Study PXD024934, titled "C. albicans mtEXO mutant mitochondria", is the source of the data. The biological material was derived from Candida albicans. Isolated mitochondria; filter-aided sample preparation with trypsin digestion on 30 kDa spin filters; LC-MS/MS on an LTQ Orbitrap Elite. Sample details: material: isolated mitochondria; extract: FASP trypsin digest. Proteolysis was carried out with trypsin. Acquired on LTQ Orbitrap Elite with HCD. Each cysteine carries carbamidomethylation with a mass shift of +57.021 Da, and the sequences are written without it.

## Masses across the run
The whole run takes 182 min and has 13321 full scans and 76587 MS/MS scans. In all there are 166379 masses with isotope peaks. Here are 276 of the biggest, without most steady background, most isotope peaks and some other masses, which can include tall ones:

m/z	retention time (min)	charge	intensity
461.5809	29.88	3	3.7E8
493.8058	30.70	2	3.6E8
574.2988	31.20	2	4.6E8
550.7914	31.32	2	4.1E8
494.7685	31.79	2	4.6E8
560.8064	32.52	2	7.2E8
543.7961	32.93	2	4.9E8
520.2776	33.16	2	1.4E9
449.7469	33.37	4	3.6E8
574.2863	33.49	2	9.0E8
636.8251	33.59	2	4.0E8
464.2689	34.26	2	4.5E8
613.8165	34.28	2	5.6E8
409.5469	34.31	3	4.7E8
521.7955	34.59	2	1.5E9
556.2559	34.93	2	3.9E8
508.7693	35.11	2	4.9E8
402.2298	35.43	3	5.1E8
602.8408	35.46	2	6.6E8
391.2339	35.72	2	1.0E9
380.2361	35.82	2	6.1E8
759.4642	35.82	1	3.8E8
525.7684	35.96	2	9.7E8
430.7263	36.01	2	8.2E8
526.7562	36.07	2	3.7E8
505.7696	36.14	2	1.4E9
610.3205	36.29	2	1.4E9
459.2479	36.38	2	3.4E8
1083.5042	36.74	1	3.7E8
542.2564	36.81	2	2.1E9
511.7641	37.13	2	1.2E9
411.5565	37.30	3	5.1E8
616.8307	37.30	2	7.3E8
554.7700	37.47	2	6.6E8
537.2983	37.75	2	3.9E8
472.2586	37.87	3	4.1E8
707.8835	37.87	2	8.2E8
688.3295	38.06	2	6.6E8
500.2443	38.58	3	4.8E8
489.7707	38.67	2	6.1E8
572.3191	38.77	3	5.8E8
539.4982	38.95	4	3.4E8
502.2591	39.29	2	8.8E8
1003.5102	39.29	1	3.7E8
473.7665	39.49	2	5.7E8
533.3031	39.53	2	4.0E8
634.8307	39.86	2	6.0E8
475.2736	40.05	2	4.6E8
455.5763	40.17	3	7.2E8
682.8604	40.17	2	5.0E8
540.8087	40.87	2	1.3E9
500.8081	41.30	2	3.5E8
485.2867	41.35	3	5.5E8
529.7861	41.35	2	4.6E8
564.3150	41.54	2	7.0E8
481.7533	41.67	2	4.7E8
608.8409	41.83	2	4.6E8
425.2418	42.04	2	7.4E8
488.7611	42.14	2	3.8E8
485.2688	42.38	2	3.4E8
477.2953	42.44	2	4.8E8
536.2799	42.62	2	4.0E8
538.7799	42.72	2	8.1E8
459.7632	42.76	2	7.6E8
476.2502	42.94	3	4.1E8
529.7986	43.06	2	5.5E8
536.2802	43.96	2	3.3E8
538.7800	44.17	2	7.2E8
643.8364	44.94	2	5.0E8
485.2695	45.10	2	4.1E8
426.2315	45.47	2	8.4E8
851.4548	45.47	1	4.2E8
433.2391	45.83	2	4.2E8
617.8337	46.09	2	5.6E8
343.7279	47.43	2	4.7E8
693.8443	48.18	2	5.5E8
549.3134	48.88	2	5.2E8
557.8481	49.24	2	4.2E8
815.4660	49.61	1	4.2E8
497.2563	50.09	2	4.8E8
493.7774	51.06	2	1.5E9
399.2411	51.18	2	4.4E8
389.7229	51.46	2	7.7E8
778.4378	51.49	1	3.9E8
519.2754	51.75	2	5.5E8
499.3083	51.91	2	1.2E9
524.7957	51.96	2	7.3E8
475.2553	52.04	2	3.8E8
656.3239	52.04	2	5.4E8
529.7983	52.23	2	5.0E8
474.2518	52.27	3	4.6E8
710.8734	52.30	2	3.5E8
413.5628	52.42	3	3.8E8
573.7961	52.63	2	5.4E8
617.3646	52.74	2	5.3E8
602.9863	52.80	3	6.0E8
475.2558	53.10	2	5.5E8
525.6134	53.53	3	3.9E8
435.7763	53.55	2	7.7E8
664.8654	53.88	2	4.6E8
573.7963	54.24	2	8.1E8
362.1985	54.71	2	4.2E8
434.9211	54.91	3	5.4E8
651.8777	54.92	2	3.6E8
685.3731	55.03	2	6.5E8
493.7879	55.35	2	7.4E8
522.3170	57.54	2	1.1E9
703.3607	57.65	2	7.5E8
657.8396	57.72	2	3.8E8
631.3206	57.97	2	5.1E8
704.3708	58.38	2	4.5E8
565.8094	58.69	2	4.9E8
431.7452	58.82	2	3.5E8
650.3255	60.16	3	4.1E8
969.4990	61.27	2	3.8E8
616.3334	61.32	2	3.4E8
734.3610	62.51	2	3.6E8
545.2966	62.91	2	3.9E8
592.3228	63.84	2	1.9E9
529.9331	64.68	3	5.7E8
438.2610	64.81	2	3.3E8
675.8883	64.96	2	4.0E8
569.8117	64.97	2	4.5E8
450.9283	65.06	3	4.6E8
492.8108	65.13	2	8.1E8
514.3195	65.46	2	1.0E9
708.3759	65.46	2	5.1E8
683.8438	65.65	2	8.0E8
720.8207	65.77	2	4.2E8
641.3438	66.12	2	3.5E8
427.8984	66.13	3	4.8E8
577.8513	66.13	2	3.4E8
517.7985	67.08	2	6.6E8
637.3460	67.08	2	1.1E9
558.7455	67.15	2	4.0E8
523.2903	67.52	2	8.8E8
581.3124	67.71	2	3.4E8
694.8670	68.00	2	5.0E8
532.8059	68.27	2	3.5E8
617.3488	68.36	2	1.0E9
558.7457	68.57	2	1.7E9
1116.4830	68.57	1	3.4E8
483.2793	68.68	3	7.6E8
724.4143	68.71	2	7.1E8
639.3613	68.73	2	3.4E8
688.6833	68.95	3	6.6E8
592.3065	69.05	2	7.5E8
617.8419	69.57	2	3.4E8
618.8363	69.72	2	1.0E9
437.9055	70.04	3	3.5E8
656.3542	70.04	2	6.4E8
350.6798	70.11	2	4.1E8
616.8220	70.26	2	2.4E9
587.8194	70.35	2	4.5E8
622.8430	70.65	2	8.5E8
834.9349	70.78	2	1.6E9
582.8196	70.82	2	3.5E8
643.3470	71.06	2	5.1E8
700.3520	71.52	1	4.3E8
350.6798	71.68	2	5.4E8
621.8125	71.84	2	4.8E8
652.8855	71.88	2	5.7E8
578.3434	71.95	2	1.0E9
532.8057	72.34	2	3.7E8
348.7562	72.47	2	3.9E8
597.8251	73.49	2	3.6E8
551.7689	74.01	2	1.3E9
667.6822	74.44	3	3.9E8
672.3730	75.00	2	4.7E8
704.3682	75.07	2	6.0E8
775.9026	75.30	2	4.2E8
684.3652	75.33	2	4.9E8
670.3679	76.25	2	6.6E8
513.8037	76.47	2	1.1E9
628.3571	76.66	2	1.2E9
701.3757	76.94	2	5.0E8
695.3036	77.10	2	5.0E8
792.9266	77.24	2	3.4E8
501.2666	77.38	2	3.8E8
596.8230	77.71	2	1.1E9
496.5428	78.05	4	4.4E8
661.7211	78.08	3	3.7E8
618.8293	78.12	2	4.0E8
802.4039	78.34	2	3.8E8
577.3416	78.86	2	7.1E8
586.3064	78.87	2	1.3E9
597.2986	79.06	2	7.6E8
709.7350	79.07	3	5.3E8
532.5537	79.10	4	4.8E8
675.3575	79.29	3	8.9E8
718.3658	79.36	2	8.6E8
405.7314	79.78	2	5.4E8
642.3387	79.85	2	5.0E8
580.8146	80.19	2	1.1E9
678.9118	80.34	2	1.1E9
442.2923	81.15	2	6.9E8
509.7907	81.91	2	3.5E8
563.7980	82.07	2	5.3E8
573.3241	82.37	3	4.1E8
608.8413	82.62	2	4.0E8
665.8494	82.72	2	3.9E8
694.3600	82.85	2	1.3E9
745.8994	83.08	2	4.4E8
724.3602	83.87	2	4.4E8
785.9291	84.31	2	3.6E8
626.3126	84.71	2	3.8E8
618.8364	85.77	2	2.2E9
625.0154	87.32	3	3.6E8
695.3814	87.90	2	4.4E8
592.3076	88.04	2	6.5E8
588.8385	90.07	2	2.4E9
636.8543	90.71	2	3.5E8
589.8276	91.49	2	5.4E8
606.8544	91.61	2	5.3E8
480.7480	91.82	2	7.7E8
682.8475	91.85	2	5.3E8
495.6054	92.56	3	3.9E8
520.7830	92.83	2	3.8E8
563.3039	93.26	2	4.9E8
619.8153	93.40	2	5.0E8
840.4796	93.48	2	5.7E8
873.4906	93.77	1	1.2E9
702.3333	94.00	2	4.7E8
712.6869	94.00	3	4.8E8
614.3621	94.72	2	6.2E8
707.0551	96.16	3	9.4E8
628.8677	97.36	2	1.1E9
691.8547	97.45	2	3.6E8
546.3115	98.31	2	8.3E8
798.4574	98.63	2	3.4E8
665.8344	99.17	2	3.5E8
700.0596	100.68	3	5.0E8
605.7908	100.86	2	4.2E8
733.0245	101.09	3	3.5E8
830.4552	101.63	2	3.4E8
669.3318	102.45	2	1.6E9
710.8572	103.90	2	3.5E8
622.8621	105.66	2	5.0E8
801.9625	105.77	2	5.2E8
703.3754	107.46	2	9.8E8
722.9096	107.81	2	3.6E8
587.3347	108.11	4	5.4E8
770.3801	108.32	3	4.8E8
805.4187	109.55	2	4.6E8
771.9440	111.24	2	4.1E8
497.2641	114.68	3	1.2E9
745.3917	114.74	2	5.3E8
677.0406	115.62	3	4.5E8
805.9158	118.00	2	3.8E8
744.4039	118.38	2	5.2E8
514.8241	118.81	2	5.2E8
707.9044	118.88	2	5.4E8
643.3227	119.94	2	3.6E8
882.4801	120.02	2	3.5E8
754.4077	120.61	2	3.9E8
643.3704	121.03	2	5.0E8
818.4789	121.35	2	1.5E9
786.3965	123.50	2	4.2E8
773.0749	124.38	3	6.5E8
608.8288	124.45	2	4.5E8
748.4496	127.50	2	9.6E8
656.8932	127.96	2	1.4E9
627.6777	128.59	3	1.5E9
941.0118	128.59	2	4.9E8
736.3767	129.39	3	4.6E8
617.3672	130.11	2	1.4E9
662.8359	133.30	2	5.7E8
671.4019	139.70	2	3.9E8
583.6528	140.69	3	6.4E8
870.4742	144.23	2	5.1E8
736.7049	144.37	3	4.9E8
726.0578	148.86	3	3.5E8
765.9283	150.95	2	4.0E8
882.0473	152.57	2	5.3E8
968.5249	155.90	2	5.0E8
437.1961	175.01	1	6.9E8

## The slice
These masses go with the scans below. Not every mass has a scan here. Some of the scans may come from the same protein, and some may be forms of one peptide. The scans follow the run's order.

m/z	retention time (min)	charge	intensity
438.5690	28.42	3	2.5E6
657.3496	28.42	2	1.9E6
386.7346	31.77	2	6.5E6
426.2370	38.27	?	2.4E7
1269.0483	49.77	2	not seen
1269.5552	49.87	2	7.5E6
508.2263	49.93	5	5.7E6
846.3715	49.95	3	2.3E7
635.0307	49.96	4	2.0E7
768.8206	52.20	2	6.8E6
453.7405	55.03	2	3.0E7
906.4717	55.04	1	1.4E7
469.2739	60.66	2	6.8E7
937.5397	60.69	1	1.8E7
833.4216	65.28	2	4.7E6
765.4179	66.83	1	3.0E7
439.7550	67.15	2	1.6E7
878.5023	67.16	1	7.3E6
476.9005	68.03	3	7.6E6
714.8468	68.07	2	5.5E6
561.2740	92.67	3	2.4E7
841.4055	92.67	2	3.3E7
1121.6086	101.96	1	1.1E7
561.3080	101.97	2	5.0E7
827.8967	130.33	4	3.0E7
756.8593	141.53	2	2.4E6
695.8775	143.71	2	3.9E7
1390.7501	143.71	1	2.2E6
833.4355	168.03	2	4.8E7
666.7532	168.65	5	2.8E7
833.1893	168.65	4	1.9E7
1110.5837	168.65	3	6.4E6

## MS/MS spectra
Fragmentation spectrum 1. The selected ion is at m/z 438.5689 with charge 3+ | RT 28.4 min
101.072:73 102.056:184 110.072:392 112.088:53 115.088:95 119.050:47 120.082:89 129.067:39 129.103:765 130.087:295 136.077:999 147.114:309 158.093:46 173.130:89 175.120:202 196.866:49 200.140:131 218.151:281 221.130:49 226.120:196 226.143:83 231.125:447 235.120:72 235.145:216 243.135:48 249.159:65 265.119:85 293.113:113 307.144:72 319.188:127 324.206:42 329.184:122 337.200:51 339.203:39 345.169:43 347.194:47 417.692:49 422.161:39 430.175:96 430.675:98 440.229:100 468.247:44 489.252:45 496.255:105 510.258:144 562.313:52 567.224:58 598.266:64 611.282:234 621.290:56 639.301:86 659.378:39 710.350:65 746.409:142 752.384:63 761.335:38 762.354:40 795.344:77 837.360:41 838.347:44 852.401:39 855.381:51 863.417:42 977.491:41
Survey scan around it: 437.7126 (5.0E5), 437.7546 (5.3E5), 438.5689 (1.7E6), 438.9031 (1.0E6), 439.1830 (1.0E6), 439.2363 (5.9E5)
Peaks accounted for:
| m/z | ion |
|---|---|
| 147.114 | y1 +K |
| 218.151 | y2 +A |
| 347.194 | y3 +E |
| 510.258 | y4 +Y |
| 639.301 | y5 +E |
| 752.384 | y6 +L |
| 977.491 | y8 +PQ |
| 489.252 | y8++ |
| 200.140 | b2 +AK |
| 337.200 | b3 +H |
| 562.313 | b5 +PQ |
| 129.103 | y1-H2O |
| 130.087 | y1-NH3 |
| 329.184 | y3-H2O |
| 621.290 | y5-H2O |
| 863.417 | y7-NH3 |
| 319.188 | b3-H2O |
| 226.120 | internal PQ |
| 235.120 | internal HP |
| 243.135 | internal LE |
| 265.119 | internal EY-CO |
| 293.113 | internal EY |
| 339.203 | internal PQL |
| 468.247 | internal PQLE |
| 101.072 | immonium Q |
| 102.056 | immonium E |
| 110.072 | immonium H |
| 136.077 | immonium Y |
Likeliest peptide: AKHPQLEYEAK (prob. 0.99)

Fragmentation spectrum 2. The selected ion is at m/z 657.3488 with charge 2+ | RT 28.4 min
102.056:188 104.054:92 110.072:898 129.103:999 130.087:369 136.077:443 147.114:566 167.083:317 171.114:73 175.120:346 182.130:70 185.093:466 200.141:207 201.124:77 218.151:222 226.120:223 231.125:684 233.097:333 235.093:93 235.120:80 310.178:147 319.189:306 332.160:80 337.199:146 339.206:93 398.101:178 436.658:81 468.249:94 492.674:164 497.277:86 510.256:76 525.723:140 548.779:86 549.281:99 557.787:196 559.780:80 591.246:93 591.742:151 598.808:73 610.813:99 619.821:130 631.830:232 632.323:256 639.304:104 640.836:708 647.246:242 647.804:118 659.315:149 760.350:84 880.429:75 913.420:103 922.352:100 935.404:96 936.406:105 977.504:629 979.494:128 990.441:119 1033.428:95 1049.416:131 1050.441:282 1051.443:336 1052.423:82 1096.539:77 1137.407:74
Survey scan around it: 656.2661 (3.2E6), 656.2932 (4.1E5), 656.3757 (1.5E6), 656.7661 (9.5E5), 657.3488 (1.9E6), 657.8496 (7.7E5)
Same neutral mass as scan 1, at another charge and at about the same time. The peaks in common include that scan's b2, b3, y1, y2, y4, y5 and y8.
Peaks accounted for:
| m/z | ion |
|---|---|
| 147.114 | y1 +K |
| 218.151 | y2 +A |
| 510.256 | y4 +YE |
| 639.304 | y5 +E |
| 880.429 | y7 +QL |
| 977.504 | y8 +P |
| 557.787 | y9++ +H |
| 200.141 | b2 +AK |
| 337.199 | b3 +H |
| 1096.539 | b9 |
| 548.779 | b9++ |
| 129.103 | y1-H2O |
| 130.087 | y1-NH3 |
| 201.124 | y2-NH3 |
| 182.130 | b2-H2O |
| 319.189 | b3-H2O |
| 339.206 | internal PQL |
| 468.249 | internal PQLE |
| 760.350 | internal PQLEYE |
| 102.056 | immonium E |
| 110.072 | immonium H |
| 136.077 | immonium Y |
| 549.281 | b9++ isotope |
Likeliest peptide: AKHPQLEYEAK (prob. 0.99)

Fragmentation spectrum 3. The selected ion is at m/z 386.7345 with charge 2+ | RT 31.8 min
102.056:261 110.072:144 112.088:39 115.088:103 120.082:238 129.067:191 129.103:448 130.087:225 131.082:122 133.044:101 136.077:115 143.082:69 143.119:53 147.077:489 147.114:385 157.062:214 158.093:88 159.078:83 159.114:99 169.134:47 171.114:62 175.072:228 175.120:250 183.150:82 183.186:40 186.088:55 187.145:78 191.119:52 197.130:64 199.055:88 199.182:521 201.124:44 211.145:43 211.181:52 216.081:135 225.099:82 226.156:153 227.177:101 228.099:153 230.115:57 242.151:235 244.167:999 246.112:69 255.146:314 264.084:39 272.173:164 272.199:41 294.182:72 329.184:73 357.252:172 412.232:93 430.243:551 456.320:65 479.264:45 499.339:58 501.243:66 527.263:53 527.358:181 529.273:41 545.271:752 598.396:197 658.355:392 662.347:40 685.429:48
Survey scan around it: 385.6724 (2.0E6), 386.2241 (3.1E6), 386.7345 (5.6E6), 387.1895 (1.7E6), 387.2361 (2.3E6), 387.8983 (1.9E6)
Peaks accounted for:
| m/z | ion |
|---|---|
| 147.114 | y1 +K |
| 244.167 | y2 +P |
| 357.252 | y3 +L |
| 456.320 | y4 +V |
| 527.358 | y5 +A |
| 598.396 | y6 +A |
| 685.429 | y7 +S |
| 175.072 | b2 +SS |
| 246.112 | b3 +A |
| 129.103 | y1-H2O |
| 130.087 | y1-NH3 |
| 226.156 | y2-H2O |
| 157.062 | b2-H2O |
| 228.099 | b3-H2O |
| 147.077 | a2 |
| 230.115 | internal SAA |
| 242.151 | internal AAV |
| 329.184 | internal SAAV |
Likeliest peptide: SSAAVLPK (prob. 0.99)

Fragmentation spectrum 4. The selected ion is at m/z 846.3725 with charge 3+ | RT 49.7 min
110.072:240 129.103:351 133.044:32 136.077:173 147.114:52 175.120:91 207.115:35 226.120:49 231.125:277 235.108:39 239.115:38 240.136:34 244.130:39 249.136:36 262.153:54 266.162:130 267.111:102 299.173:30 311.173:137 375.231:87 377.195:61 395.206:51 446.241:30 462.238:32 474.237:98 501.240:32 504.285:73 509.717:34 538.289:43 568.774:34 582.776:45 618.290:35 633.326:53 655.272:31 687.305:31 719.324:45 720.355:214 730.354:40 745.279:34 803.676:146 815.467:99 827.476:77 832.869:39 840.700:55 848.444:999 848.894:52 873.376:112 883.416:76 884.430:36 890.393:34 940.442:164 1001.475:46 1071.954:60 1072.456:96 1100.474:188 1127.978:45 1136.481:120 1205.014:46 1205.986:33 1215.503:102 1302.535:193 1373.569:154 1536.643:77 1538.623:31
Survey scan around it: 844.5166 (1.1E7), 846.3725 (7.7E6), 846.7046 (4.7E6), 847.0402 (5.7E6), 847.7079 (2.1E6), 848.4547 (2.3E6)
Peaks accounted for:
| m/z | ion |
|---|---|
| 175.120 | y1 +R |
| 262.153 | y2 +S |
| 375.231 | y3 +L |
| 504.285 | y4 +E |
| 633.326 | y5 +E |
| 720.355 | y6 +S |
| 883.416 | y7 +Y |
| 940.442 | y8 +G |
| 1100.474 | y9 +C |
| 1215.503 | y10 +D |
| 1302.535 | y11 +S |
| 1373.569 | y12 +A |
| 1536.643 | y13 +Y |
| 832.869 | y14++ +K |
| 890.393 | y15++ +D |
| 1071.954 | y18++ +YEA |
| 1136.481 | y19++ +E |
| 1205.014 | y20++ +H |
| 803.676 | y20+++ |
| 266.162 | b2 +KH |
| 395.206 | b3 +E |
| 687.305 | b5 +YE |
| 873.376 | b7 +AD |
| 1001.475 | b8 +K |
| 501.240 | b8++ |
| 582.776 | b9++ +Y |
| 618.290 | b10++ +A |
| 719.324 | b12++ +SD |
| 244.130 | y4-NH3++ |
| 1127.978 | y19-NH3++ |
| 249.136 | b2-NH3 |
| 377.195 | b3-H2O |
| 840.700 | p-NH3+++ |
| 207.115 | internal YA-CO |
| 235.108 | internal YA |
| 239.115 | internal HE-CO |
| 267.111 | internal HE |
| 110.072 | immonium H |
| 133.044 | immonium C(cam) |
| 136.077 | immonium Y |
| 1072.456 | y18++ isotope |
Likeliest peptide: KHEYEADKYASDCGYSEELSR (prob. 0.99)

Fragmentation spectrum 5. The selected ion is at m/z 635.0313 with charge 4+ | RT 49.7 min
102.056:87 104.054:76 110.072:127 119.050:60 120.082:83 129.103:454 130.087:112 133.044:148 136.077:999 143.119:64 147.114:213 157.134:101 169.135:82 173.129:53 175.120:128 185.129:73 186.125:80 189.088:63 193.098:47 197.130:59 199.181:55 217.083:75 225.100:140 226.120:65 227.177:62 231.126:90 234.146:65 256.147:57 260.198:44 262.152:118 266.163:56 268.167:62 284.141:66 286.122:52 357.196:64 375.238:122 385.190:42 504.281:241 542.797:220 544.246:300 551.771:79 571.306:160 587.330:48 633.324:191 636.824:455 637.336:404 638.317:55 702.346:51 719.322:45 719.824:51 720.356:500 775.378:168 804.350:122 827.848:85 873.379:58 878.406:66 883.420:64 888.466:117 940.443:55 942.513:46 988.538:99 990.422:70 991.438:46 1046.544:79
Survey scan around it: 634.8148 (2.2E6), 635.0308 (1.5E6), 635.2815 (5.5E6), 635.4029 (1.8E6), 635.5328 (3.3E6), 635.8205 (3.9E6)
The same neutral mass as scan 4, in a different charge state and at about the same time. Recurring here: scan 4's y1, y2, y3, y4, y5, y6, y7 and y8.
Peaks accounted for:
| m/z | ion |
|---|---|
| 175.120 | y1 +R |
| 262.152 | y2 +S |
| 375.238 | y3 +L |
| 504.281 | y4 +E |
| 633.324 | y5 +E |
| 720.356 | y6 +S |
| 883.420 | y7 +Y |
| 940.443 | y8 +G |
| 990.422 | y17++ |
| 266.163 | b2 +KH |
| 873.379 | b7 |
| 719.322 | b12++ |
| 827.848 | b14++ +CG |
| 702.346 | y6-H2O |
| 102.056 | immonium E |
| 110.072 | immonium H |
| 133.044 | immonium C(cam) |
| 136.077 | immonium Y |
| 719.824 | b12++ isotope |
Likeliest peptide: KHEYEADKYASDCGYSEELSR (prob. 0.99)

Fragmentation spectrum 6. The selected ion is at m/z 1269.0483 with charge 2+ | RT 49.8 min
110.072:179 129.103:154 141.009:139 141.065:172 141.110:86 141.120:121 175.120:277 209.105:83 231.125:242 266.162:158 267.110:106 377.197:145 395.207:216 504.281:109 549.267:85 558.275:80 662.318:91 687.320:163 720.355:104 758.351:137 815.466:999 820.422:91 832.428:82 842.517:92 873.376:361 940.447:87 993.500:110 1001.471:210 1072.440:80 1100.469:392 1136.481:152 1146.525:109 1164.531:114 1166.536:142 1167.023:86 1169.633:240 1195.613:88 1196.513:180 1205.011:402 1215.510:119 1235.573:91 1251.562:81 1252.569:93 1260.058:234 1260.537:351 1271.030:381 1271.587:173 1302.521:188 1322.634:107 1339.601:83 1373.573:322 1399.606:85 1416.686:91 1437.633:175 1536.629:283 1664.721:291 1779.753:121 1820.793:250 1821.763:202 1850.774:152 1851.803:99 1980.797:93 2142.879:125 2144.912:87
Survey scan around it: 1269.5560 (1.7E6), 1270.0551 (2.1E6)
Same neutral mass as scan 4, in a different charge state and at about the same time. Recurring here: scan 4's y8, y9, y10, y11, y12, y13, y19++ and y20++.
Peaks accounted for:
| m/z | ion |
|---|---|
| 175.120 | y1 +R |
| 504.281 | y4 +ELS |
| 720.355 | y6 +SE |
| 940.447 | y8 +GY |
| 1100.469 | y9 +C |
| 1215.510 | y10 +D |
| 1302.521 | y11 +S |
| 1373.573 | y12 +A |
| 1536.629 | y13 +Y |
| 1664.721 | y14 +K |
| 1779.753 | y15 +D |
| 1850.774 | y16 +A |
| 2142.879 | y18 +YE |
| 1136.481 | y19++ +E |
| 1205.011 | y20++ +H |
| 266.162 | b2 +KH |
| 395.207 | b3 +E |
| 558.275 | b4 +Y |
| 687.320 | b5 +E |
| 758.351 | b6 +A |
| 873.376 | b7 +D |
| 1001.471 | b8 +K |
| 1164.531 | b9 +Y |
| 1235.573 | b10 +A |
| 1437.633 | b12 +SD |
| 377.197 | b3-H2O |
| 1146.525 | b9-H2O |
| 1260.058 | p-H2O++ |
| 1260.537 | p-NH3++ |
| 267.110 | internal HE |
| 110.072 | immonium H |
Likeliest peptide: KHEYEADKYASDCGYSEELSR (prob. 0.99)

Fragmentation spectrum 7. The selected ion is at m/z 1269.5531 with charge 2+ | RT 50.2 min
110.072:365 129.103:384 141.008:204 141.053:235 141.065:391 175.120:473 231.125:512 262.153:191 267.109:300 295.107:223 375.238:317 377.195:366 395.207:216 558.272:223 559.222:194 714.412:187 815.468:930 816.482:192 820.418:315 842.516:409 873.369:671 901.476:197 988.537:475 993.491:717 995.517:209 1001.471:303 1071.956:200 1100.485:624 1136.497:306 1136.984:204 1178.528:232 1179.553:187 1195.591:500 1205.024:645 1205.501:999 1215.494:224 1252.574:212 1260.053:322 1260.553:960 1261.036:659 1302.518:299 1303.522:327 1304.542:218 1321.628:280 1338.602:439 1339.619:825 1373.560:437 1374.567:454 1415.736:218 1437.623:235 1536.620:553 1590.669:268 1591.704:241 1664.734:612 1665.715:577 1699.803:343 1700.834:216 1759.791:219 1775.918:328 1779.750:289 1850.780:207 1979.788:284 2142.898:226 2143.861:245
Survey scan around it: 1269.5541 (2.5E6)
Peaks accounted for:
| m/z | ion |
|---|---|
| 175.120 | y1 +R |
| 262.153 | y2 +S |
| 375.238 | y3 +L |
| 1100.485 | y9 |
| 1215.494 | y10 +D |
| 1302.518 | y11 +S |
| 1373.560 | y12 +A |
| 1536.620 | y13 +Y |
| 1664.734 | y14 +K |
| 1779.750 | y15 +D |
| 1850.780 | y16 +A |
| 2142.898 | y18 +YE |
| 1071.956 | y18++ |
| 1205.024 | y20++ +HE |
| 395.207 | b3 +KHE |
| 558.272 | b4 +Y |
| 873.369 | b7 +EAD |
| 1001.471 | b8 +K |
| 1437.623 | b12 |
| 377.195 | b3-H2O |
| 1260.053 | p-H2O++ |
| 1260.553 | p-NH3++ |
| 110.072 | immonium H |
| 1303.522 | y11 isotope |
| 1374.567 | y12 isotope |
Likeliest peptide: KHEYEADKYASDCGYSEELSR selected as M+1 (prob. 0.99)

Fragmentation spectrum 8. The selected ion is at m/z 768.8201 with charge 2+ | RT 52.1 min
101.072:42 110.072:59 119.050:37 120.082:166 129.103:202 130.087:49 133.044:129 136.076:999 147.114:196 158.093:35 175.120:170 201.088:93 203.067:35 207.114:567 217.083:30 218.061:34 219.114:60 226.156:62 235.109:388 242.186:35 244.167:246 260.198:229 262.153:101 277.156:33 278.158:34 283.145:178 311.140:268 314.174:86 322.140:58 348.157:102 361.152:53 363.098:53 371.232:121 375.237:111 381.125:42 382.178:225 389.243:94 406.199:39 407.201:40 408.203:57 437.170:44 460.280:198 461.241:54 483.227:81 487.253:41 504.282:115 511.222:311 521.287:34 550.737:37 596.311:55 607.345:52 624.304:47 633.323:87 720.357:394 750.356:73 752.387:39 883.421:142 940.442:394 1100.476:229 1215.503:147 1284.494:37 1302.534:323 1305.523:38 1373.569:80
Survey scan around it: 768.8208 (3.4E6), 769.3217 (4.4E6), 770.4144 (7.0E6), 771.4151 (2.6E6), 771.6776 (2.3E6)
Relative to scan 6, this peptide measures about 1000.46 Da lighter. Recurring here: that scan's y1, y4, y6, y8, y9, y10, y11 and y12. Shifted by that mass: that scan's b10 to 235.109 (b2 here), b12 to 437.170 (b4 here).
Peaks accounted for:
| m/z | ion |
|---|---|
| 175.120 | y1 +R |
| 262.153 | y2 +S |
| 375.237 | y3 +L |
| 504.282 | y4 +E |
| 633.323 | y5 +E |
| 720.357 | y6 +S |
| 883.421 | y7 +Y |
| 940.442 | y8 +G |
| 1100.476 | y9 +C |
| 550.737 | y9++ |
| 1215.503 | y10 +D |
| 1302.534 | y11 +S |
| 1373.569 | y12 +A |
| 235.109 | b2 +YA |
| 322.140 | b3 +S |
| 437.170 | b4 +D |
| 158.093 | y1-NH3 |
| 487.253 | y4-NH3 |
| 207.114 | a2 |
| 203.067 | internal SD |
| 217.083 | internal SE |
| 218.061 | internal CG |
| 363.098 | internal SDC |
| 381.125 | internal CGY |
| 133.044 | immonium C(cam) |
| 136.076 | immonium Y |
Likeliest peptide: YASDCGYSEELSR (prob. 0.99)

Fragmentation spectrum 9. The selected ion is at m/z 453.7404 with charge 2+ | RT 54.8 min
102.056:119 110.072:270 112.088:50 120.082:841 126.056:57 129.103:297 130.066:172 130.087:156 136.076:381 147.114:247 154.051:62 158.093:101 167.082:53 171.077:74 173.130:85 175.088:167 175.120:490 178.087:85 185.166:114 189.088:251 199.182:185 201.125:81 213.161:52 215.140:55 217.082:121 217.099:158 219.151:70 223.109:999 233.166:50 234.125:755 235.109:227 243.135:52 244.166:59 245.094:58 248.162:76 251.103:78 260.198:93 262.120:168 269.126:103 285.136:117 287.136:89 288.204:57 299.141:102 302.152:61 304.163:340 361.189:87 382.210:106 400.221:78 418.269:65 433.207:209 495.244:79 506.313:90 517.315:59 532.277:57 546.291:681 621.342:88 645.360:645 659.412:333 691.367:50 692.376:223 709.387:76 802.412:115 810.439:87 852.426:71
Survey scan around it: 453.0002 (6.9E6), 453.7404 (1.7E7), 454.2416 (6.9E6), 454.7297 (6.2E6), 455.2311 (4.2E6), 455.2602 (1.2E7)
Peaks accounted for:
| m/z | ion |
|---|---|
| 175.120 | y1 +R |
| 304.163 | y2 +E |
| 433.207 | y3 +E |
| 546.291 | y4 +L |
| 645.360 | y5 +V |
| 262.120 | b2 +NF |
| 361.189 | b3 +V |
| 158.093 | y1-NH3 |
| 287.136 | y2-NH3 |
| 245.094 | b2-NH3 |
| 234.125 | a2 |
| 102.056 | immonium E |
| 112.088 | immonium R-NH3 |
| 120.082 | immonium F |
Likeliest peptide: NFVLEER (prob. 0.99)

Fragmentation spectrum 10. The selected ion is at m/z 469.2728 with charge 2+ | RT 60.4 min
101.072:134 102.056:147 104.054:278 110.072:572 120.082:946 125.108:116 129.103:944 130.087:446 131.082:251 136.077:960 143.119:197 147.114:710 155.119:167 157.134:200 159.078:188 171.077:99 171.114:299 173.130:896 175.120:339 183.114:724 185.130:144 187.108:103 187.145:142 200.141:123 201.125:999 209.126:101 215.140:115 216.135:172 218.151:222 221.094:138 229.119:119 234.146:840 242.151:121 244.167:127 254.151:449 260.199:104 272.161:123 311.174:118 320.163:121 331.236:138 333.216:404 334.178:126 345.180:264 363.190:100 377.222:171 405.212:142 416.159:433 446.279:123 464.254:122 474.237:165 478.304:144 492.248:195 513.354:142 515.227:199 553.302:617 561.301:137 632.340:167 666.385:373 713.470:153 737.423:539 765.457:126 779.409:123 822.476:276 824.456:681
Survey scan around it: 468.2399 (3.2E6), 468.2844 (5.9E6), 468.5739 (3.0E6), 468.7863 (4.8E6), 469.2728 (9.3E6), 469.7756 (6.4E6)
Peaks accounted for:
| m/z | ion |
|---|---|
| 147.114 | y1 +K |
| 234.146 | y2 +S |
| 333.216 | y3 +V |
| 553.302 | y5 +GY |
| 666.385 | y6 +L |
| 737.423 | y7 +A |
| 824.456 | y8 +S |
| 201.125 | b2 +LS |
| 272.161 | b3 +A |
| 129.103 | y1-H2O |
| 130.087 | y1-NH3 |
| 216.135 | y2-H2O |
| 183.114 | b2-H2O |
| 254.151 | b3-H2O |
| 173.130 | a2 |
| 244.167 | a3 |
| 131.082 | internal SA-CO |
| 143.119 | internal LG-CO |
| 157.134 | internal AL-CO |
| 159.078 | internal SA |
| 171.114 | internal LG |
| 185.130 | internal AL |
| 187.108 | internal VS |
| 221.094 | internal GY |
| 242.151 | internal ALG |
| 320.163 | internal GYV |
| 334.178 | internal LGY |
| 136.077 | immonium Y |
Likeliest peptide: LSALGYVSK (prob. 0.99)

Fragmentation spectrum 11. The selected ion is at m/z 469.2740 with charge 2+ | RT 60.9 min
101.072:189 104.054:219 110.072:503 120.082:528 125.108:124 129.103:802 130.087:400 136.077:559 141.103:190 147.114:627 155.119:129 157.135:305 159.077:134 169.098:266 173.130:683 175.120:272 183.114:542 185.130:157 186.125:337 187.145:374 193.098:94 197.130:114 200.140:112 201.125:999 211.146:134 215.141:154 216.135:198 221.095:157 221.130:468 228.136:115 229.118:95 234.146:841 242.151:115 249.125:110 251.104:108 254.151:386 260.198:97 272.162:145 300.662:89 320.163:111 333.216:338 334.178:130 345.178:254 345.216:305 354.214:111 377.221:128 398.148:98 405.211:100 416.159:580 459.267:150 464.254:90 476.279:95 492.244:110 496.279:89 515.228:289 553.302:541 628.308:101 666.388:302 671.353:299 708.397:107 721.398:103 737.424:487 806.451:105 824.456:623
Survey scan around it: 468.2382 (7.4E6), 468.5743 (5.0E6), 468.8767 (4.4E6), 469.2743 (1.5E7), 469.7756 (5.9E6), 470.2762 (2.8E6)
The same precursor as scan 10. The peaks in common include scan 10's b3, y1, y2, y3, y5, y6, y7 and y8.
Peaks accounted for:
| m/z | ion |
|---|---|
| 147.114 | y1 +K |
| 234.146 | y2 +S |
| 333.216 | y3 +V |
| 496.279 | y4 +Y |
| 553.302 | y5 +G |
| 666.388 | y6 +L |
| 737.424 | y7 +A |
| 824.456 | y8 +S |
| 201.125 | b2 +LS |
| 272.162 | b3 +A |
| 129.103 | y1-H2O |
| 130.087 | y1-NH3 |
| 216.135 | y2-H2O |
| 806.451 | y8-H2O |
| 183.114 | b2-H2O |
| 254.151 | b3-H2O |
| 173.130 | a2 |
| 157.135 | internal AL-CO |
| 159.077 | internal SA |
| 185.130 | internal AL |
| 193.098 | internal GY-CO |
| 221.095 | internal GY |
| 242.151 | internal ALG |
| 320.163 | internal GYV |
| 334.178 | internal LGY |
| 136.077 | immonium Y |
Likeliest peptide: LSALGYVSK (prob. 0.99)

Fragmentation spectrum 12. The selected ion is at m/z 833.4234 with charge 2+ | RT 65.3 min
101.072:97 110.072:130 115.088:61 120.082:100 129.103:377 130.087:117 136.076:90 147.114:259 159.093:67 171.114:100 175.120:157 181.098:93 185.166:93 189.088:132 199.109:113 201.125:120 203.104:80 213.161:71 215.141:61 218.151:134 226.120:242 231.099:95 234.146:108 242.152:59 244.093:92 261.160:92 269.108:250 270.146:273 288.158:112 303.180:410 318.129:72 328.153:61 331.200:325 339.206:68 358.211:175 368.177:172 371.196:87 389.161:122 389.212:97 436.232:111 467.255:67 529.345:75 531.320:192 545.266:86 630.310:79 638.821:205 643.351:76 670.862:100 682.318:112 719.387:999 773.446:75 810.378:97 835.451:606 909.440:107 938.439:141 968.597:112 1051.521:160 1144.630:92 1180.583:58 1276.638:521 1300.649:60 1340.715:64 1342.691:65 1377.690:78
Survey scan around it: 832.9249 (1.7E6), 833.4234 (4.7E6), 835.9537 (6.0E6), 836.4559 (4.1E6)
Peaks accounted for:
| m/z | ion |
|---|---|
| 175.120 | y1 +R |
| 303.180 | y2 +Q |
| 682.318 | y5 +YTD |
| 810.378 | y6 +Q |
| 938.439 | y7 +Q |
| 1051.521 | y8 +L |
| 1276.638 | y10 +PQ |
| 638.821 | y10++ |
| 1377.690 | y11 +T |
| 189.088 | b2 +TS |
| 288.158 | b3 +V |
| 630.310 | y10-NH3++ |
| 270.146 | b3-H2O |
| 371.196 | b4-H2O |
| 339.206 | internal PQL |
| 101.072 | immonium Q |
| 136.076 | immonium Y |
Likeliest peptide: TSVTPQLQQYTDQR selected as M+1 (prob. 0.99)

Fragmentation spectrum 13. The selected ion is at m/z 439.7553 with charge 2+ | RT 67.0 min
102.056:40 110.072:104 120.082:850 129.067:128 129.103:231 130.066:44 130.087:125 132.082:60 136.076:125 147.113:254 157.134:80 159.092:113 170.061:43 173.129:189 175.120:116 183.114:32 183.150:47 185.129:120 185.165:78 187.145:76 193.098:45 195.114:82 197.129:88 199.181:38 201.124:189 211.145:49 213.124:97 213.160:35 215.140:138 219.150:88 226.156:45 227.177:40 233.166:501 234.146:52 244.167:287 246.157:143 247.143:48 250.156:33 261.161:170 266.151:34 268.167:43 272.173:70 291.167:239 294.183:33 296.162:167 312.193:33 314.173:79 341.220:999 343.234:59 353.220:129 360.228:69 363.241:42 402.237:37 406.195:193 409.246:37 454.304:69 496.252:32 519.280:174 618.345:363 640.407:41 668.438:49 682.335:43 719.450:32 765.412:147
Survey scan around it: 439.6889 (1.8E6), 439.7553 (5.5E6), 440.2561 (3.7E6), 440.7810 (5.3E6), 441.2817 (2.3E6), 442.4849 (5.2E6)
Peaks accounted for:
| m/z | ion |
|---|---|
| 147.113 | y1 +K |
| 234.146 | y2 +S |
| 291.167 | y3 +G |
| 406.195 | y4 +D |
| 519.280 | y5 +I |
| 618.345 | y6 +V |
| 765.412 | y7 +F |
| 261.161 | b2 +LF |
| 360.228 | b3 +V |
| 129.103 | y1-H2O |
| 130.087 | y1-NH3 |
| 233.166 | a2 |
| 120.082 | immonium F |
Likeliest peptide: LFVIDGSK (prob. 0.99)

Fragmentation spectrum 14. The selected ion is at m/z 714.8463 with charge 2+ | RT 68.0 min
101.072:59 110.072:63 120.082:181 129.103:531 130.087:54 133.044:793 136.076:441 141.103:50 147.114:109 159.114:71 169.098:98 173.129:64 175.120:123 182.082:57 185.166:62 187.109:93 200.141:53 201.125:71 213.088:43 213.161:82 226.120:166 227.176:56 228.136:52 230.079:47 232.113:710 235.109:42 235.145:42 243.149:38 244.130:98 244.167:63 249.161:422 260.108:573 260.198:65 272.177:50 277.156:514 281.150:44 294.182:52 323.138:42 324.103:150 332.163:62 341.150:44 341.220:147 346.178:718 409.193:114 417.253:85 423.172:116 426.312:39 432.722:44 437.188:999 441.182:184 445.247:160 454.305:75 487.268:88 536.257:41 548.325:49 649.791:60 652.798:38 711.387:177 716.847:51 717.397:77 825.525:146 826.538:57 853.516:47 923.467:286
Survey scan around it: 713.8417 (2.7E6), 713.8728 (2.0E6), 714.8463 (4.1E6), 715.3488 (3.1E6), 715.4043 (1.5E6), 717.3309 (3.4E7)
Peaks accounted for:
| m/z | ion |
|---|---|
| 175.120 | y1 +R |
| 548.325 | y4 +PYL |
| 711.387 | y5 +Y |
| 923.467 | y7 +PD |
| 235.109 | a2 |
| 120.082 | immonium F |
| 136.076 | immonium Y |
Likeliest peptide: FDDKPDYPYLR (prob. 0.90)

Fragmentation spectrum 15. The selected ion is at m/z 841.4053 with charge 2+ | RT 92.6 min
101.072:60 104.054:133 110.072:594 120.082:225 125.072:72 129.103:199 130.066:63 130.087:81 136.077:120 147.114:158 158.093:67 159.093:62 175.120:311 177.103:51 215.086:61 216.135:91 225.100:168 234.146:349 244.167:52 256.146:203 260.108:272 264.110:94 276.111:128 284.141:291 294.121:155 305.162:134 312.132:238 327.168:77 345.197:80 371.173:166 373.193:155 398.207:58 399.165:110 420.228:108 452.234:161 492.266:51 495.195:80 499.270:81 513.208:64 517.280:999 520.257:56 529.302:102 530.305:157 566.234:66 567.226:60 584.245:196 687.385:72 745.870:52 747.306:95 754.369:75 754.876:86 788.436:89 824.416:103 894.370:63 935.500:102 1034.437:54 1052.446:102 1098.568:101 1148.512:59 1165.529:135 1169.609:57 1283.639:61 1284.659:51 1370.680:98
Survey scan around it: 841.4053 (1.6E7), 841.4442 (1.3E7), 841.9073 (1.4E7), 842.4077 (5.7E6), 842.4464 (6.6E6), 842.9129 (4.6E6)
Peaks accounted for:
| m/z | ion |
|---|---|
| 147.114 | y1 +K |
| 234.146 | y2 +S |
| 420.228 | y3 +W |
| 517.280 | y4 +P |
| 687.385 | y6 +GL |
| 788.436 | y7 +T |
| 935.500 | y8 +F |
| 1098.568 | y9 +Y |
| 1169.609 | y10 +A |
| 1283.639 | y11 +N |
| 1370.680 | y12 +S |
| 754.369 | y13++ +H |
| 312.132 | b3 +SSH |
| 399.165 | b4 +S |
| 513.208 | b5 +N |
| 584.245 | b6 +A |
| 747.306 | b7 +Y |
| 894.370 | b8 +F |
| 1052.446 | b10 +TG |
| 1165.529 | b11 +L |
| 129.103 | y1-H2O |
| 130.087 | y1-NH3 |
| 216.135 | y2-H2O |
| 499.270 | y4-H2O |
| 745.870 | y13-NH3++ |
| 294.121 | b3-H2O |
| 495.195 | b5-H2O |
| 566.234 | b6-H2O |
| 567.226 | b6-NH3 |
| 1034.437 | b10-H2O |
| 1148.512 | b11-NH3 |
| 284.141 | a3 |
| 225.100 | internal SH |
| 371.173 | internal PWS |
| 110.072 | immonium H |
| 120.082 | immonium F |
| 136.077 | immonium Y |
| 159.093 | immonium W |
| 754.876 | y13++ isotope |
Likeliest peptide: SSHSNAYFTGLPWSK (prob. 0.99)

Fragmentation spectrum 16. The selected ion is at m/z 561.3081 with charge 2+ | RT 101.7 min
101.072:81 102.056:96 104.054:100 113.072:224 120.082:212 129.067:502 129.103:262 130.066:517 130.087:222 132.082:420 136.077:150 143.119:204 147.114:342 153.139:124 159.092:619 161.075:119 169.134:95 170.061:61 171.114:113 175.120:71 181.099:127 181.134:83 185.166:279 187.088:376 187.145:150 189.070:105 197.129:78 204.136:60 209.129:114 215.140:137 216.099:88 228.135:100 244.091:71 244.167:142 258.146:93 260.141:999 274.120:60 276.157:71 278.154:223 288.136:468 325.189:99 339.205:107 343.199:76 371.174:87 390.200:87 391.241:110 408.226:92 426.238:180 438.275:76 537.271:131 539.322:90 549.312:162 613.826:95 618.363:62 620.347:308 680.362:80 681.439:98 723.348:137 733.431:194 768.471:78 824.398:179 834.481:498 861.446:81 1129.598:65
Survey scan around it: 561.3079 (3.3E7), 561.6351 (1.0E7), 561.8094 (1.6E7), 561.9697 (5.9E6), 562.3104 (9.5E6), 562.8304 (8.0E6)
Peaks accounted for:
| m/z | ion |
|---|---|
| 147.114 | y1 +K |
| 278.154 | y2 +M |
| 391.241 | y3 +I |
| 549.312 | y5 +GT |
| 620.347 | y6 +A |
| 733.431 | y7 +L |
| 834.481 | y8 +T |
| 288.136 | b2 +TW |
| 129.103 | y1-H2O |
| 130.087 | y1-NH3 |
| 371.174 | b3-H2O |
| 260.141 | a2 |
| 343.199 | internal TLAG |
| 104.054 | immonium M |
| 159.092 | immonium W |
Likeliest peptide: TWTLAGTIMK (prob. 0.99)

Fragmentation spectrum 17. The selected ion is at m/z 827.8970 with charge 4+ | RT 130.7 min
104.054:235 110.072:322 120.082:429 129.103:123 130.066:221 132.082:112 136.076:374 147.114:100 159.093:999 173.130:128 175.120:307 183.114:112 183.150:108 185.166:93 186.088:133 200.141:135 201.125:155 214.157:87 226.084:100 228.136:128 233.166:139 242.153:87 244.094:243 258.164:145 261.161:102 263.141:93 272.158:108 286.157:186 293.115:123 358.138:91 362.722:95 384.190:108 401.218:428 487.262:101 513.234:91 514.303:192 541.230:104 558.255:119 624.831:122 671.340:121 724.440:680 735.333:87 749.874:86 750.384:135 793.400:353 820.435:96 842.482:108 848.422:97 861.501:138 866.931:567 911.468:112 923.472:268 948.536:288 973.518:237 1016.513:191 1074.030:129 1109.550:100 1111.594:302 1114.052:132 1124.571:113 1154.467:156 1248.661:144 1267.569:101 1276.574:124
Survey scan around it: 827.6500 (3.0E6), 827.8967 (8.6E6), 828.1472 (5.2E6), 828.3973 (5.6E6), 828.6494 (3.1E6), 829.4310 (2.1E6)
Peaks accounted for:
| m/z | ion |
|---|---|
| 175.120 | y1 +R |
| 401.218 | y3 +PE |
| 514.303 | y4 +L |
| 724.440 | y6 +PI |
| 362.722 | y6++ |
| 861.501 | y7 +H |
| 948.536 | y8 +S |
| 1111.594 | y9 +Y |
| 1248.661 | y10 +H |
| 624.831 | y10++ |
| 749.874 | y12++ +SY |
| 793.400 | y13++ +S |
| 866.931 | y14++ +F |
| 923.472 | y15++ +L |
| 1016.513 | y16++ +W |
| 1074.030 | y17++ +D |
| 1109.550 | y18++ +A |
| 201.125 | b2 +LS |
| 558.255 | b5 +NEN |
| 671.340 | b6 +L |
| 286.157 | y2-H2O |
| 384.190 | y3-NH3 |
| 183.114 | b2-H2O |
| 541.230 | b5-NH3 |
| 173.130 | a2 |
| 186.088 | internal NA |
| 200.141 | internal NL-CO |
| 226.084 | internal NE-H2O |
| 228.136 | internal NL |
| 233.166 | internal LF-CO |
| 244.094 | internal NE |
| 261.161 | internal LF |
| 358.138 | internal NEN |
| 104.054 | immonium M |
| 110.072 | immonium H |
| 120.082 | immonium F |
| 136.076 | immonium Y |
| 159.093 | immonium W |
Likeliest peptide: LSNENLSSMNADWLFSSYHYSHPILPER selected as M+1 (prob. 0.95)

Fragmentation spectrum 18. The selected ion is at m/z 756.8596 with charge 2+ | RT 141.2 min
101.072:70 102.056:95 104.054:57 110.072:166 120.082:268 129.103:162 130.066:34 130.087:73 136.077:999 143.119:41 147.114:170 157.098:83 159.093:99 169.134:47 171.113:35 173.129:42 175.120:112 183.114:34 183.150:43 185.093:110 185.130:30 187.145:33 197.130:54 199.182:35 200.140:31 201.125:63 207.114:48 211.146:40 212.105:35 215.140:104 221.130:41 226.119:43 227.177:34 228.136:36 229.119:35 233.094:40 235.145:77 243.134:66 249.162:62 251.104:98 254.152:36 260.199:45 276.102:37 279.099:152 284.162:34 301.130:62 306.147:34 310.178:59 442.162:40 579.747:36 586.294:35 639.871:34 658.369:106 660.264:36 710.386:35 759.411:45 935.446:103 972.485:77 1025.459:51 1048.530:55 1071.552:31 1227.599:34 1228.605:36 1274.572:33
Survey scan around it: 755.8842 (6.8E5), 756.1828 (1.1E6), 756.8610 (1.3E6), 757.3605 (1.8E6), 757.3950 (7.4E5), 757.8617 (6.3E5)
Peaks accounted for:
| m/z | ion |
|---|---|
| 147.114 | y1 +K |
| 310.178 | y2 +Y |
| 710.386 | y5 +WTL |
| 972.485 | y7 +FD |
| 1071.552 | y8 +V |
| 279.099 | b2 +YD |
| 442.162 | b3 +Y |
| 129.103 | y1-H2O |
| 130.087 | y1-NH3 |
| 251.104 | a2 |
| 187.145 | internal TL-CO |
| 197.130 | internal TL-H2O |
| 215.140 | internal TL |
| 120.082 | immonium F |
| 136.077 | immonium Y |
| 159.093 | immonium W |
Likeliest peptide: YDYVFDWTLYK (prob. 0.99)

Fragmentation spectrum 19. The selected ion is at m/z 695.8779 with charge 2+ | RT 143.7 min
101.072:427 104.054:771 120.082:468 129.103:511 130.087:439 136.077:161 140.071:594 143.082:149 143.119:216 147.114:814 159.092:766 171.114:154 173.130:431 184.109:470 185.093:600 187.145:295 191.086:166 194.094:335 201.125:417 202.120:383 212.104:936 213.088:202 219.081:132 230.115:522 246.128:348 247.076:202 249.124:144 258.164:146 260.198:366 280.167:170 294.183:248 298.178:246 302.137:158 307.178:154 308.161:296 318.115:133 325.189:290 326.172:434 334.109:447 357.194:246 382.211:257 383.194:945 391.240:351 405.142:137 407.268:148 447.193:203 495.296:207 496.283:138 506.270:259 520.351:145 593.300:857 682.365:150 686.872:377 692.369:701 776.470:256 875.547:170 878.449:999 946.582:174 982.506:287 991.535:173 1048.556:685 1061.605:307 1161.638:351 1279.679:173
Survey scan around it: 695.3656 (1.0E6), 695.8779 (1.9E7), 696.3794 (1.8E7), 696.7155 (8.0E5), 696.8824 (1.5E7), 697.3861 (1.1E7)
Peaks accounted for:
| m/z | ion |
|---|---|
| 147.114 | y1 +K |
| 260.198 | y2 +L |
| 391.240 | y3 +M |
| 506.270 | y4 +D |
| 593.300 | y5 +S |
| 692.369 | y6 +V |
| 878.449 | y7 +W |
| 991.535 | y8 +L |
| 1048.556 | y9 +G |
| 1161.638 | y10 +I |
| 230.115 | b2 +QT |
| 129.103 | y1-H2O |
| 130.087 | y1-NH3 |
| 212.104 | b2-H2O |
| 213.088 | b2-NH3 |
| 325.189 | b3-H2O |
| 326.172 | b3-NH3 |
| 382.211 | b4-H2O |
| 383.194 | b4-NH3 |
| 495.296 | b5-H2O |
| 496.283 | b5-NH3 |
| 682.365 | b6-NH3 |
| 982.506 | b9-H2O |
| 101.072 | a1 |
| 202.120 | a2 |
| 686.872 | p-H2O++ |
| 143.119 | internal IG-CO |
| 171.114 | internal IG |
| 219.081 | internal DM-CO |
| 247.076 | internal DM |
| 302.137 | internal VSD |
| 334.109 | internal SDM |
| 357.194 | internal GLW |
| 447.193 | internal SDML |
| 104.054 | immonium M |
| 159.092 | immonium W |
Likeliest peptide: QTIGLWVSDMLK (prob. 0.99)

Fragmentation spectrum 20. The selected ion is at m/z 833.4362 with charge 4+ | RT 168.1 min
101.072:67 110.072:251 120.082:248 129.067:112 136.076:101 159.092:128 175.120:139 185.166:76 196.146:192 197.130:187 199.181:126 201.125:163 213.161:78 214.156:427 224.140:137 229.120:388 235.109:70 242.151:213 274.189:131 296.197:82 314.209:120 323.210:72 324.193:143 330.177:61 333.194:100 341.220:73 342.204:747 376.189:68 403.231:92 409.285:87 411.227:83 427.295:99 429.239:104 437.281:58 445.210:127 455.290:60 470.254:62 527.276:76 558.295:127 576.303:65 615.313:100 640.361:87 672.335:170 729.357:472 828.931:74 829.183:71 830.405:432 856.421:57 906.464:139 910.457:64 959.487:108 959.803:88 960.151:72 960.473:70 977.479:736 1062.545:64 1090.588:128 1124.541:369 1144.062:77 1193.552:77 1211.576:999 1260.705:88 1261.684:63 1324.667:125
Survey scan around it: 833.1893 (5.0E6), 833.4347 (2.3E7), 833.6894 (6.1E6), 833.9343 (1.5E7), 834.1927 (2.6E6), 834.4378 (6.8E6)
Peaks accounted for:
| m/z | ion |
|---|---|
| 333.194 | y2 +WK |
| 470.254 | y3 +H |
| 527.276 | y4 +G |
| 640.361 | y5 +I |
| 906.464 | y7 +HE |
| 1090.588 | y9 +LA |
| 1144.062 | y20++ |
| 910.457 | y24+++ |
| 959.487 | y25+++ +F |
| 242.151 | b2 +QI |
| 341.220 | b3 +V |
| 960.473 | y8-NH3 |
| 224.140 | b2-H2O |
| 323.210 | b3-H2O |
| 324.193 | b3-NH3 |
| 437.281 | b4-NH3 |
| 977.479 | b17-NH3++ |
| 1062.545 | b19-NH3++ |
| 101.072 | a1 |
| 214.156 | a2 |
| 828.931 | p-NH3++++ |
| 376.189 | internal LFD |
| 110.072 | immonium H |
| 120.082 | immonium F |
| 159.092 | immonium W |
| 829.183 | p-NH3++++ isotope |
Likeliest peptide: QIVLFDTLIEHNSTEETVAVLAHEIGHWK selected as M+1 (prob. 0.55) / QIVLFDTLIEHN(deam)STEETVAVLAHEIGHWK (prob. 0.25)

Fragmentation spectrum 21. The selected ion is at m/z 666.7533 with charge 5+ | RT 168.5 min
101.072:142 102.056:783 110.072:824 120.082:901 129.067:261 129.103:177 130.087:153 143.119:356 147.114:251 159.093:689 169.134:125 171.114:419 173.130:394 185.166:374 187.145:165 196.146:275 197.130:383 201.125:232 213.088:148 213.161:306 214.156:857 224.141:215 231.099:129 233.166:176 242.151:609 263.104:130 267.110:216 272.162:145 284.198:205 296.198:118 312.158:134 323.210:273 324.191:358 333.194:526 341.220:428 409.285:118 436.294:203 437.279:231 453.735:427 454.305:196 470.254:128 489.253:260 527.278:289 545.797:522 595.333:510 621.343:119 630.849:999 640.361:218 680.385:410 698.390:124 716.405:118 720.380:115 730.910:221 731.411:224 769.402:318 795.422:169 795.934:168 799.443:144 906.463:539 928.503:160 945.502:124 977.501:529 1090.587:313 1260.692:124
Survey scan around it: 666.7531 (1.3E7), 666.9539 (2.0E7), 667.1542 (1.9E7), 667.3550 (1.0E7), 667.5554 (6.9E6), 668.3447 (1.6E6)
Peaks accounted for:
| m/z | ion |
|---|---|
| 147.114 | y1 +K |
| 333.194 | y2 +W |
| 470.254 | y3 +H |
| 527.278 | y4 +G |
| 640.361 | y5 +I |
| 769.402 | y6 +E |
| 906.463 | y7 +H |
| 453.735 | y7++ |
| 977.501 | y8 +A |
| 489.253 | y8++ |
| 1090.587 | y9 +L |
| 545.797 | y9++ |
| 595.333 | y10++ +V |
| 1260.692 | y11 +A |
| 630.849 | y11++ |
| 680.385 | y12++ +V |
| 730.910 | y13++ +T |
| 242.151 | b2 +QI |
| 341.220 | b3 +V |
| 454.305 | b4 +L |
| 716.405 | b6 +FD |
| 129.103 | y1-H2O |
| 130.087 | y1-NH3 |
| 224.141 | b2-H2O |
| 323.210 | b3-H2O |
| 324.191 | b3-NH3 |
| 436.294 | b4-H2O |
| 437.279 | b4-NH3 |
| 698.390 | b6-H2O |
| 799.443 | b7-H2O |
| 101.072 | a1 |
| 214.156 | a2 |
| 143.119 | internal VA-CO |
| 171.114 | internal VA |
| 173.130 | internal TV-CO |
| 185.166 | internal IV-CO |
| 201.125 | internal TV |
| 213.088 | internal TE-H2O |
| 213.161 | internal IV |
| 231.099 | internal TE |
| 263.104 | internal FD |
| 267.110 | internal EH |
| 272.162 | internal TVA |
| 284.198 | internal AVL |
| 102.056 | immonium E |
| 110.072 | immonium H |
| 120.082 | immonium F |
| 159.093 | immonium W |
| 731.411 | y13++ isotope |
Likeliest peptide: QIVLFDTLIEHNSTEETVAVLAHEIGHWK (prob. 0.99)

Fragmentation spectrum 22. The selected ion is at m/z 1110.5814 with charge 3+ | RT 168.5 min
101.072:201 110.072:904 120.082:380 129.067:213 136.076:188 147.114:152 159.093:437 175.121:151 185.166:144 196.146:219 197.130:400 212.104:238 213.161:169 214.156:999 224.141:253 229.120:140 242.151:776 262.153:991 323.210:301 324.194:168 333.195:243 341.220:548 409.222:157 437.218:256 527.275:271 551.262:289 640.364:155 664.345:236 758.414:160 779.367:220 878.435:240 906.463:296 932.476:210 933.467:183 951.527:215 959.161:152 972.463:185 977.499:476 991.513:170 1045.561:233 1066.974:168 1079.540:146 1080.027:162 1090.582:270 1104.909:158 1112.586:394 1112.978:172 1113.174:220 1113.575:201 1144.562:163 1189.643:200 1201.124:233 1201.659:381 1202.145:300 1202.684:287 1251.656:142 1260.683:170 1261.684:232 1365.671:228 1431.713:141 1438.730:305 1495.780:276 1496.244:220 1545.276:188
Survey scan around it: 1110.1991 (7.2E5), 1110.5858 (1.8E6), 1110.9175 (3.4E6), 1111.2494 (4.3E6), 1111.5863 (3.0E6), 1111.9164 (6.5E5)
Same neutral mass as scan 21, in a different charge state and at about the same time. Shared peaks include scan 21's y1, y2, y4, y5, y7, y8, y9 and y11.
Peaks accounted for:
| m/z | ion |
|---|---|
| 147.114 | y1 +K |
| 333.195 | y2 +W |
| 527.275 | y4 +GH |
| 640.364 | y5 +I |
| 906.463 | y7 +HE |
| 977.499 | y8 +A |
| 1090.582 | y9 +L |
| 1189.643 | y10 +V |
| 1260.683 | y11 +A |
| 1079.540 | y19++ |
| 1438.730 | y25++ |
| 242.151 | b2 +QI |
| 341.220 | b3 +V |
| 224.141 | b2-H2O |
| 323.210 | b3-H2O |
| 324.194 | b3-NH3 |
| 101.072 | a1 |
| 214.156 | a2 |
| 1104.909 | p-NH3+++ |
| 185.166 | internal IV-CO |
| 213.161 | internal IV |
| 437.218 | internal HEIG |
| 110.072 | immonium H |
| 120.082 | immonium F |
| 159.093 | immonium W |
| 1261.684 | y11 isotope |
Likeliest peptide: QIVLFDTLIEHNSTEETVAVLAHEIGHWK (prob. 0.90)

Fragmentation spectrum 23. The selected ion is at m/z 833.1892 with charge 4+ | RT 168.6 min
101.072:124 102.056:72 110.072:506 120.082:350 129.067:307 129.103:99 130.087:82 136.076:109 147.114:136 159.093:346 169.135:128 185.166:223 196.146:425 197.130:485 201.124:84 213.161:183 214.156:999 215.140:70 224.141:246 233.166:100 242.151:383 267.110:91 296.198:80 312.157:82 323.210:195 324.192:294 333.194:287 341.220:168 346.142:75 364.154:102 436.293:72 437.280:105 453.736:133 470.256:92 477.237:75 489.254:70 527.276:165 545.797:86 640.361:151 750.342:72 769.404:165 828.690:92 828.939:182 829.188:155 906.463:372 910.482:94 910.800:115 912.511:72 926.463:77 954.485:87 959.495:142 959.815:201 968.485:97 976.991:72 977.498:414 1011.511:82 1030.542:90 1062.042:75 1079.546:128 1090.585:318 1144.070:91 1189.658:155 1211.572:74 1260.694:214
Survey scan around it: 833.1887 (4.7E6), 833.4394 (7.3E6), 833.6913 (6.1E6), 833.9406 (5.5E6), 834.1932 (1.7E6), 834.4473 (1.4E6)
Same neutral mass as scan 21, in a different charge state and at about the same time. Recurring here: that scan's y6, y7, y7++, y8, y8++, y9, y9++ and y11.
Peaks accounted for:
| m/z | ion |
|---|---|
| 147.114 | y1 +K |
| 333.194 | y2 +W |
| 470.256 | y3 +H |
| 527.276 | y4 +G |
| 640.361 | y5 +I |
| 769.404 | y6 +E |
| 906.463 | y7 +H |
| 453.736 | y7++ |
| 977.498 | y8 +A |
| 489.254 | y8++ |
| 1090.585 | y9 +L |
| 545.797 | y9++ |
| 1189.658 | y10 +V |
| 1260.694 | y11 +A |
| 910.482 | y16++ |
| 1079.546 | y19++ +HNS |
| 1144.070 | y20++ +E |
| 242.151 | b2 +QI |
| 341.220 | b3 +V |
| 129.103 | y1-H2O |
| 130.087 | y1-NH3 |
| 224.141 | b2-H2O |
| 323.210 | b3-H2O |
| 324.192 | b3-NH3 |
| 436.293 | b4-H2O |
| 437.280 | b4-NH3 |
| 926.463 | b16-H2O++ |
| 976.991 | b17-H2O++ |
| 1062.042 | b19-H2O++ |
| 101.072 | a1 |
| 214.156 | a2 |
| 828.690 | p-H2O++++ |
| 828.939 | p-NH3++++ |
| 185.166 | internal IV-CO |
| 197.130 | internal TL-H2O |
| 201.124 | internal TV |
| 213.161 | internal IV |
| 215.140 | internal TL |
| 267.110 | internal EH |
| 346.142 | internal FDT-H2O |
| 364.154 | internal FDT |
| 477.237 | internal LFDT |
| 102.056 | immonium E |
| 110.072 | immonium H |
| 120.082 | immonium F |
| 159.093 | immonium W |
| 829.188 | p-NH3++++ isotope |
Likeliest peptide: QIVLFDTLIEHNSTEETVAVLAHEIGHWK (prob. 0.99)

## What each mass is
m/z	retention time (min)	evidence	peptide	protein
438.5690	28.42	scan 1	AKHPQLEYEAK	non-specific serine/threonine protein kinase (A0A8H6F4A5)
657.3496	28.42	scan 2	AKHPQLEYEAK	non-specific serine/threonine protein kinase (A0A8H6F4A5)
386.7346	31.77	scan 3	SSAAVLPK	STE24
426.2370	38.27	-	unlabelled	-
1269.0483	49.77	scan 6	KHEYEADKYASDCGYSEELSR	STE24
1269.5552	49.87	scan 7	KHEYEADKYASDCGYSEELSR selected as M+1	STE24
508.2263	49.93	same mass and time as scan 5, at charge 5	KHEYEADKYASDCGYSEELSR	STE24
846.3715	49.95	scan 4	KHEYEADKYASDCGYSEELSR	STE24
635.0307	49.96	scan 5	KHEYEADKYASDCGYSEELSR	STE24
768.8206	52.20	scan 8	YASDCGYSEELSR	STE24
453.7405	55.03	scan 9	NFVLEER	STE24
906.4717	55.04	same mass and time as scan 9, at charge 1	NFVLEER	STE24
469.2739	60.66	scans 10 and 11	LSALGYVSK	STE24
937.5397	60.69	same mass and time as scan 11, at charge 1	LSALGYVSK	STE24
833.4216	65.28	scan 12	TSVTPQLQQYTDQR selected as M+1	non-specific serine/threonine protein kinase (A0A8H6F4A5)
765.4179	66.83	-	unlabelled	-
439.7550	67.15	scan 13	LFVIDGSK	STE24
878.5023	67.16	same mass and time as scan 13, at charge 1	LFVIDGSK	STE24
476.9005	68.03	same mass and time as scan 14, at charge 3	FDDKPDYPYLR	non-specific serine/threonine protein kinase (A0A8H6F4A5)
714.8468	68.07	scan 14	FDDKPDYPYLR	non-specific serine/threonine protein kinase (A0A8H6F4A5)
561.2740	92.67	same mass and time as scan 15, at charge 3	SSHSNAYFTGLPWSK	STE24
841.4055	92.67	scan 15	SSHSNAYFTGLPWSK	STE24
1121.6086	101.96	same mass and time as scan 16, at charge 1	TWTLAGTIMK	STE24
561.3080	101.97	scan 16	TWTLAGTIMK	STE24
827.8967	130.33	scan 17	LSNENLSSMNADWLFSSYHYSHPILPER selected as M+1	STE24
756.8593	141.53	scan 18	YDYVFDWTLYK	non-specific serine/threonine protein kinase (A0A8H6F4A5)
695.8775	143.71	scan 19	QTIGLWVSDMLK	STE24
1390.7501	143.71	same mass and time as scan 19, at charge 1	QTIGLWVSDMLK	STE24
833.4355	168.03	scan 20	QIVLFDTLIEHNSTEETVAVLAHEIGHWK selected as M+1 (uncertain)	STE24, if the peptide is right
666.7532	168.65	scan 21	QIVLFDTLIEHNSTEETVAVLAHEIGHWK	STE24
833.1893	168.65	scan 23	QIVLFDTLIEHNSTEETVAVLAHEIGHWK	STE24
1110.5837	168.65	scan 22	QIVLFDTLIEHNSTEETVAVLAHEIGHWK	STE24

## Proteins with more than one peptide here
- Scans 1, 2, 12, 14 and 18: 4 peptides of non-specific serine/threonine protein kinase (FOB64_001945, A0A8H6F4A5). These scans cover residues 44-54, 260-270, 284-294 and 384-397 of its 433 residues.
- Scans 3, 4, 5, 6, 7, 8, 9, 10, 11, 13, 15, 16, 17, 19, 21, 22 and 23: 11 peptides of CAAX prenyl protease (STE24, A0A1D8PL01). These scans cover residues 99-116, 148-154, 160-171, 254-261, 263-306, 377-397 and 402-438 of its 445 residues. Scan 20 may belong here too.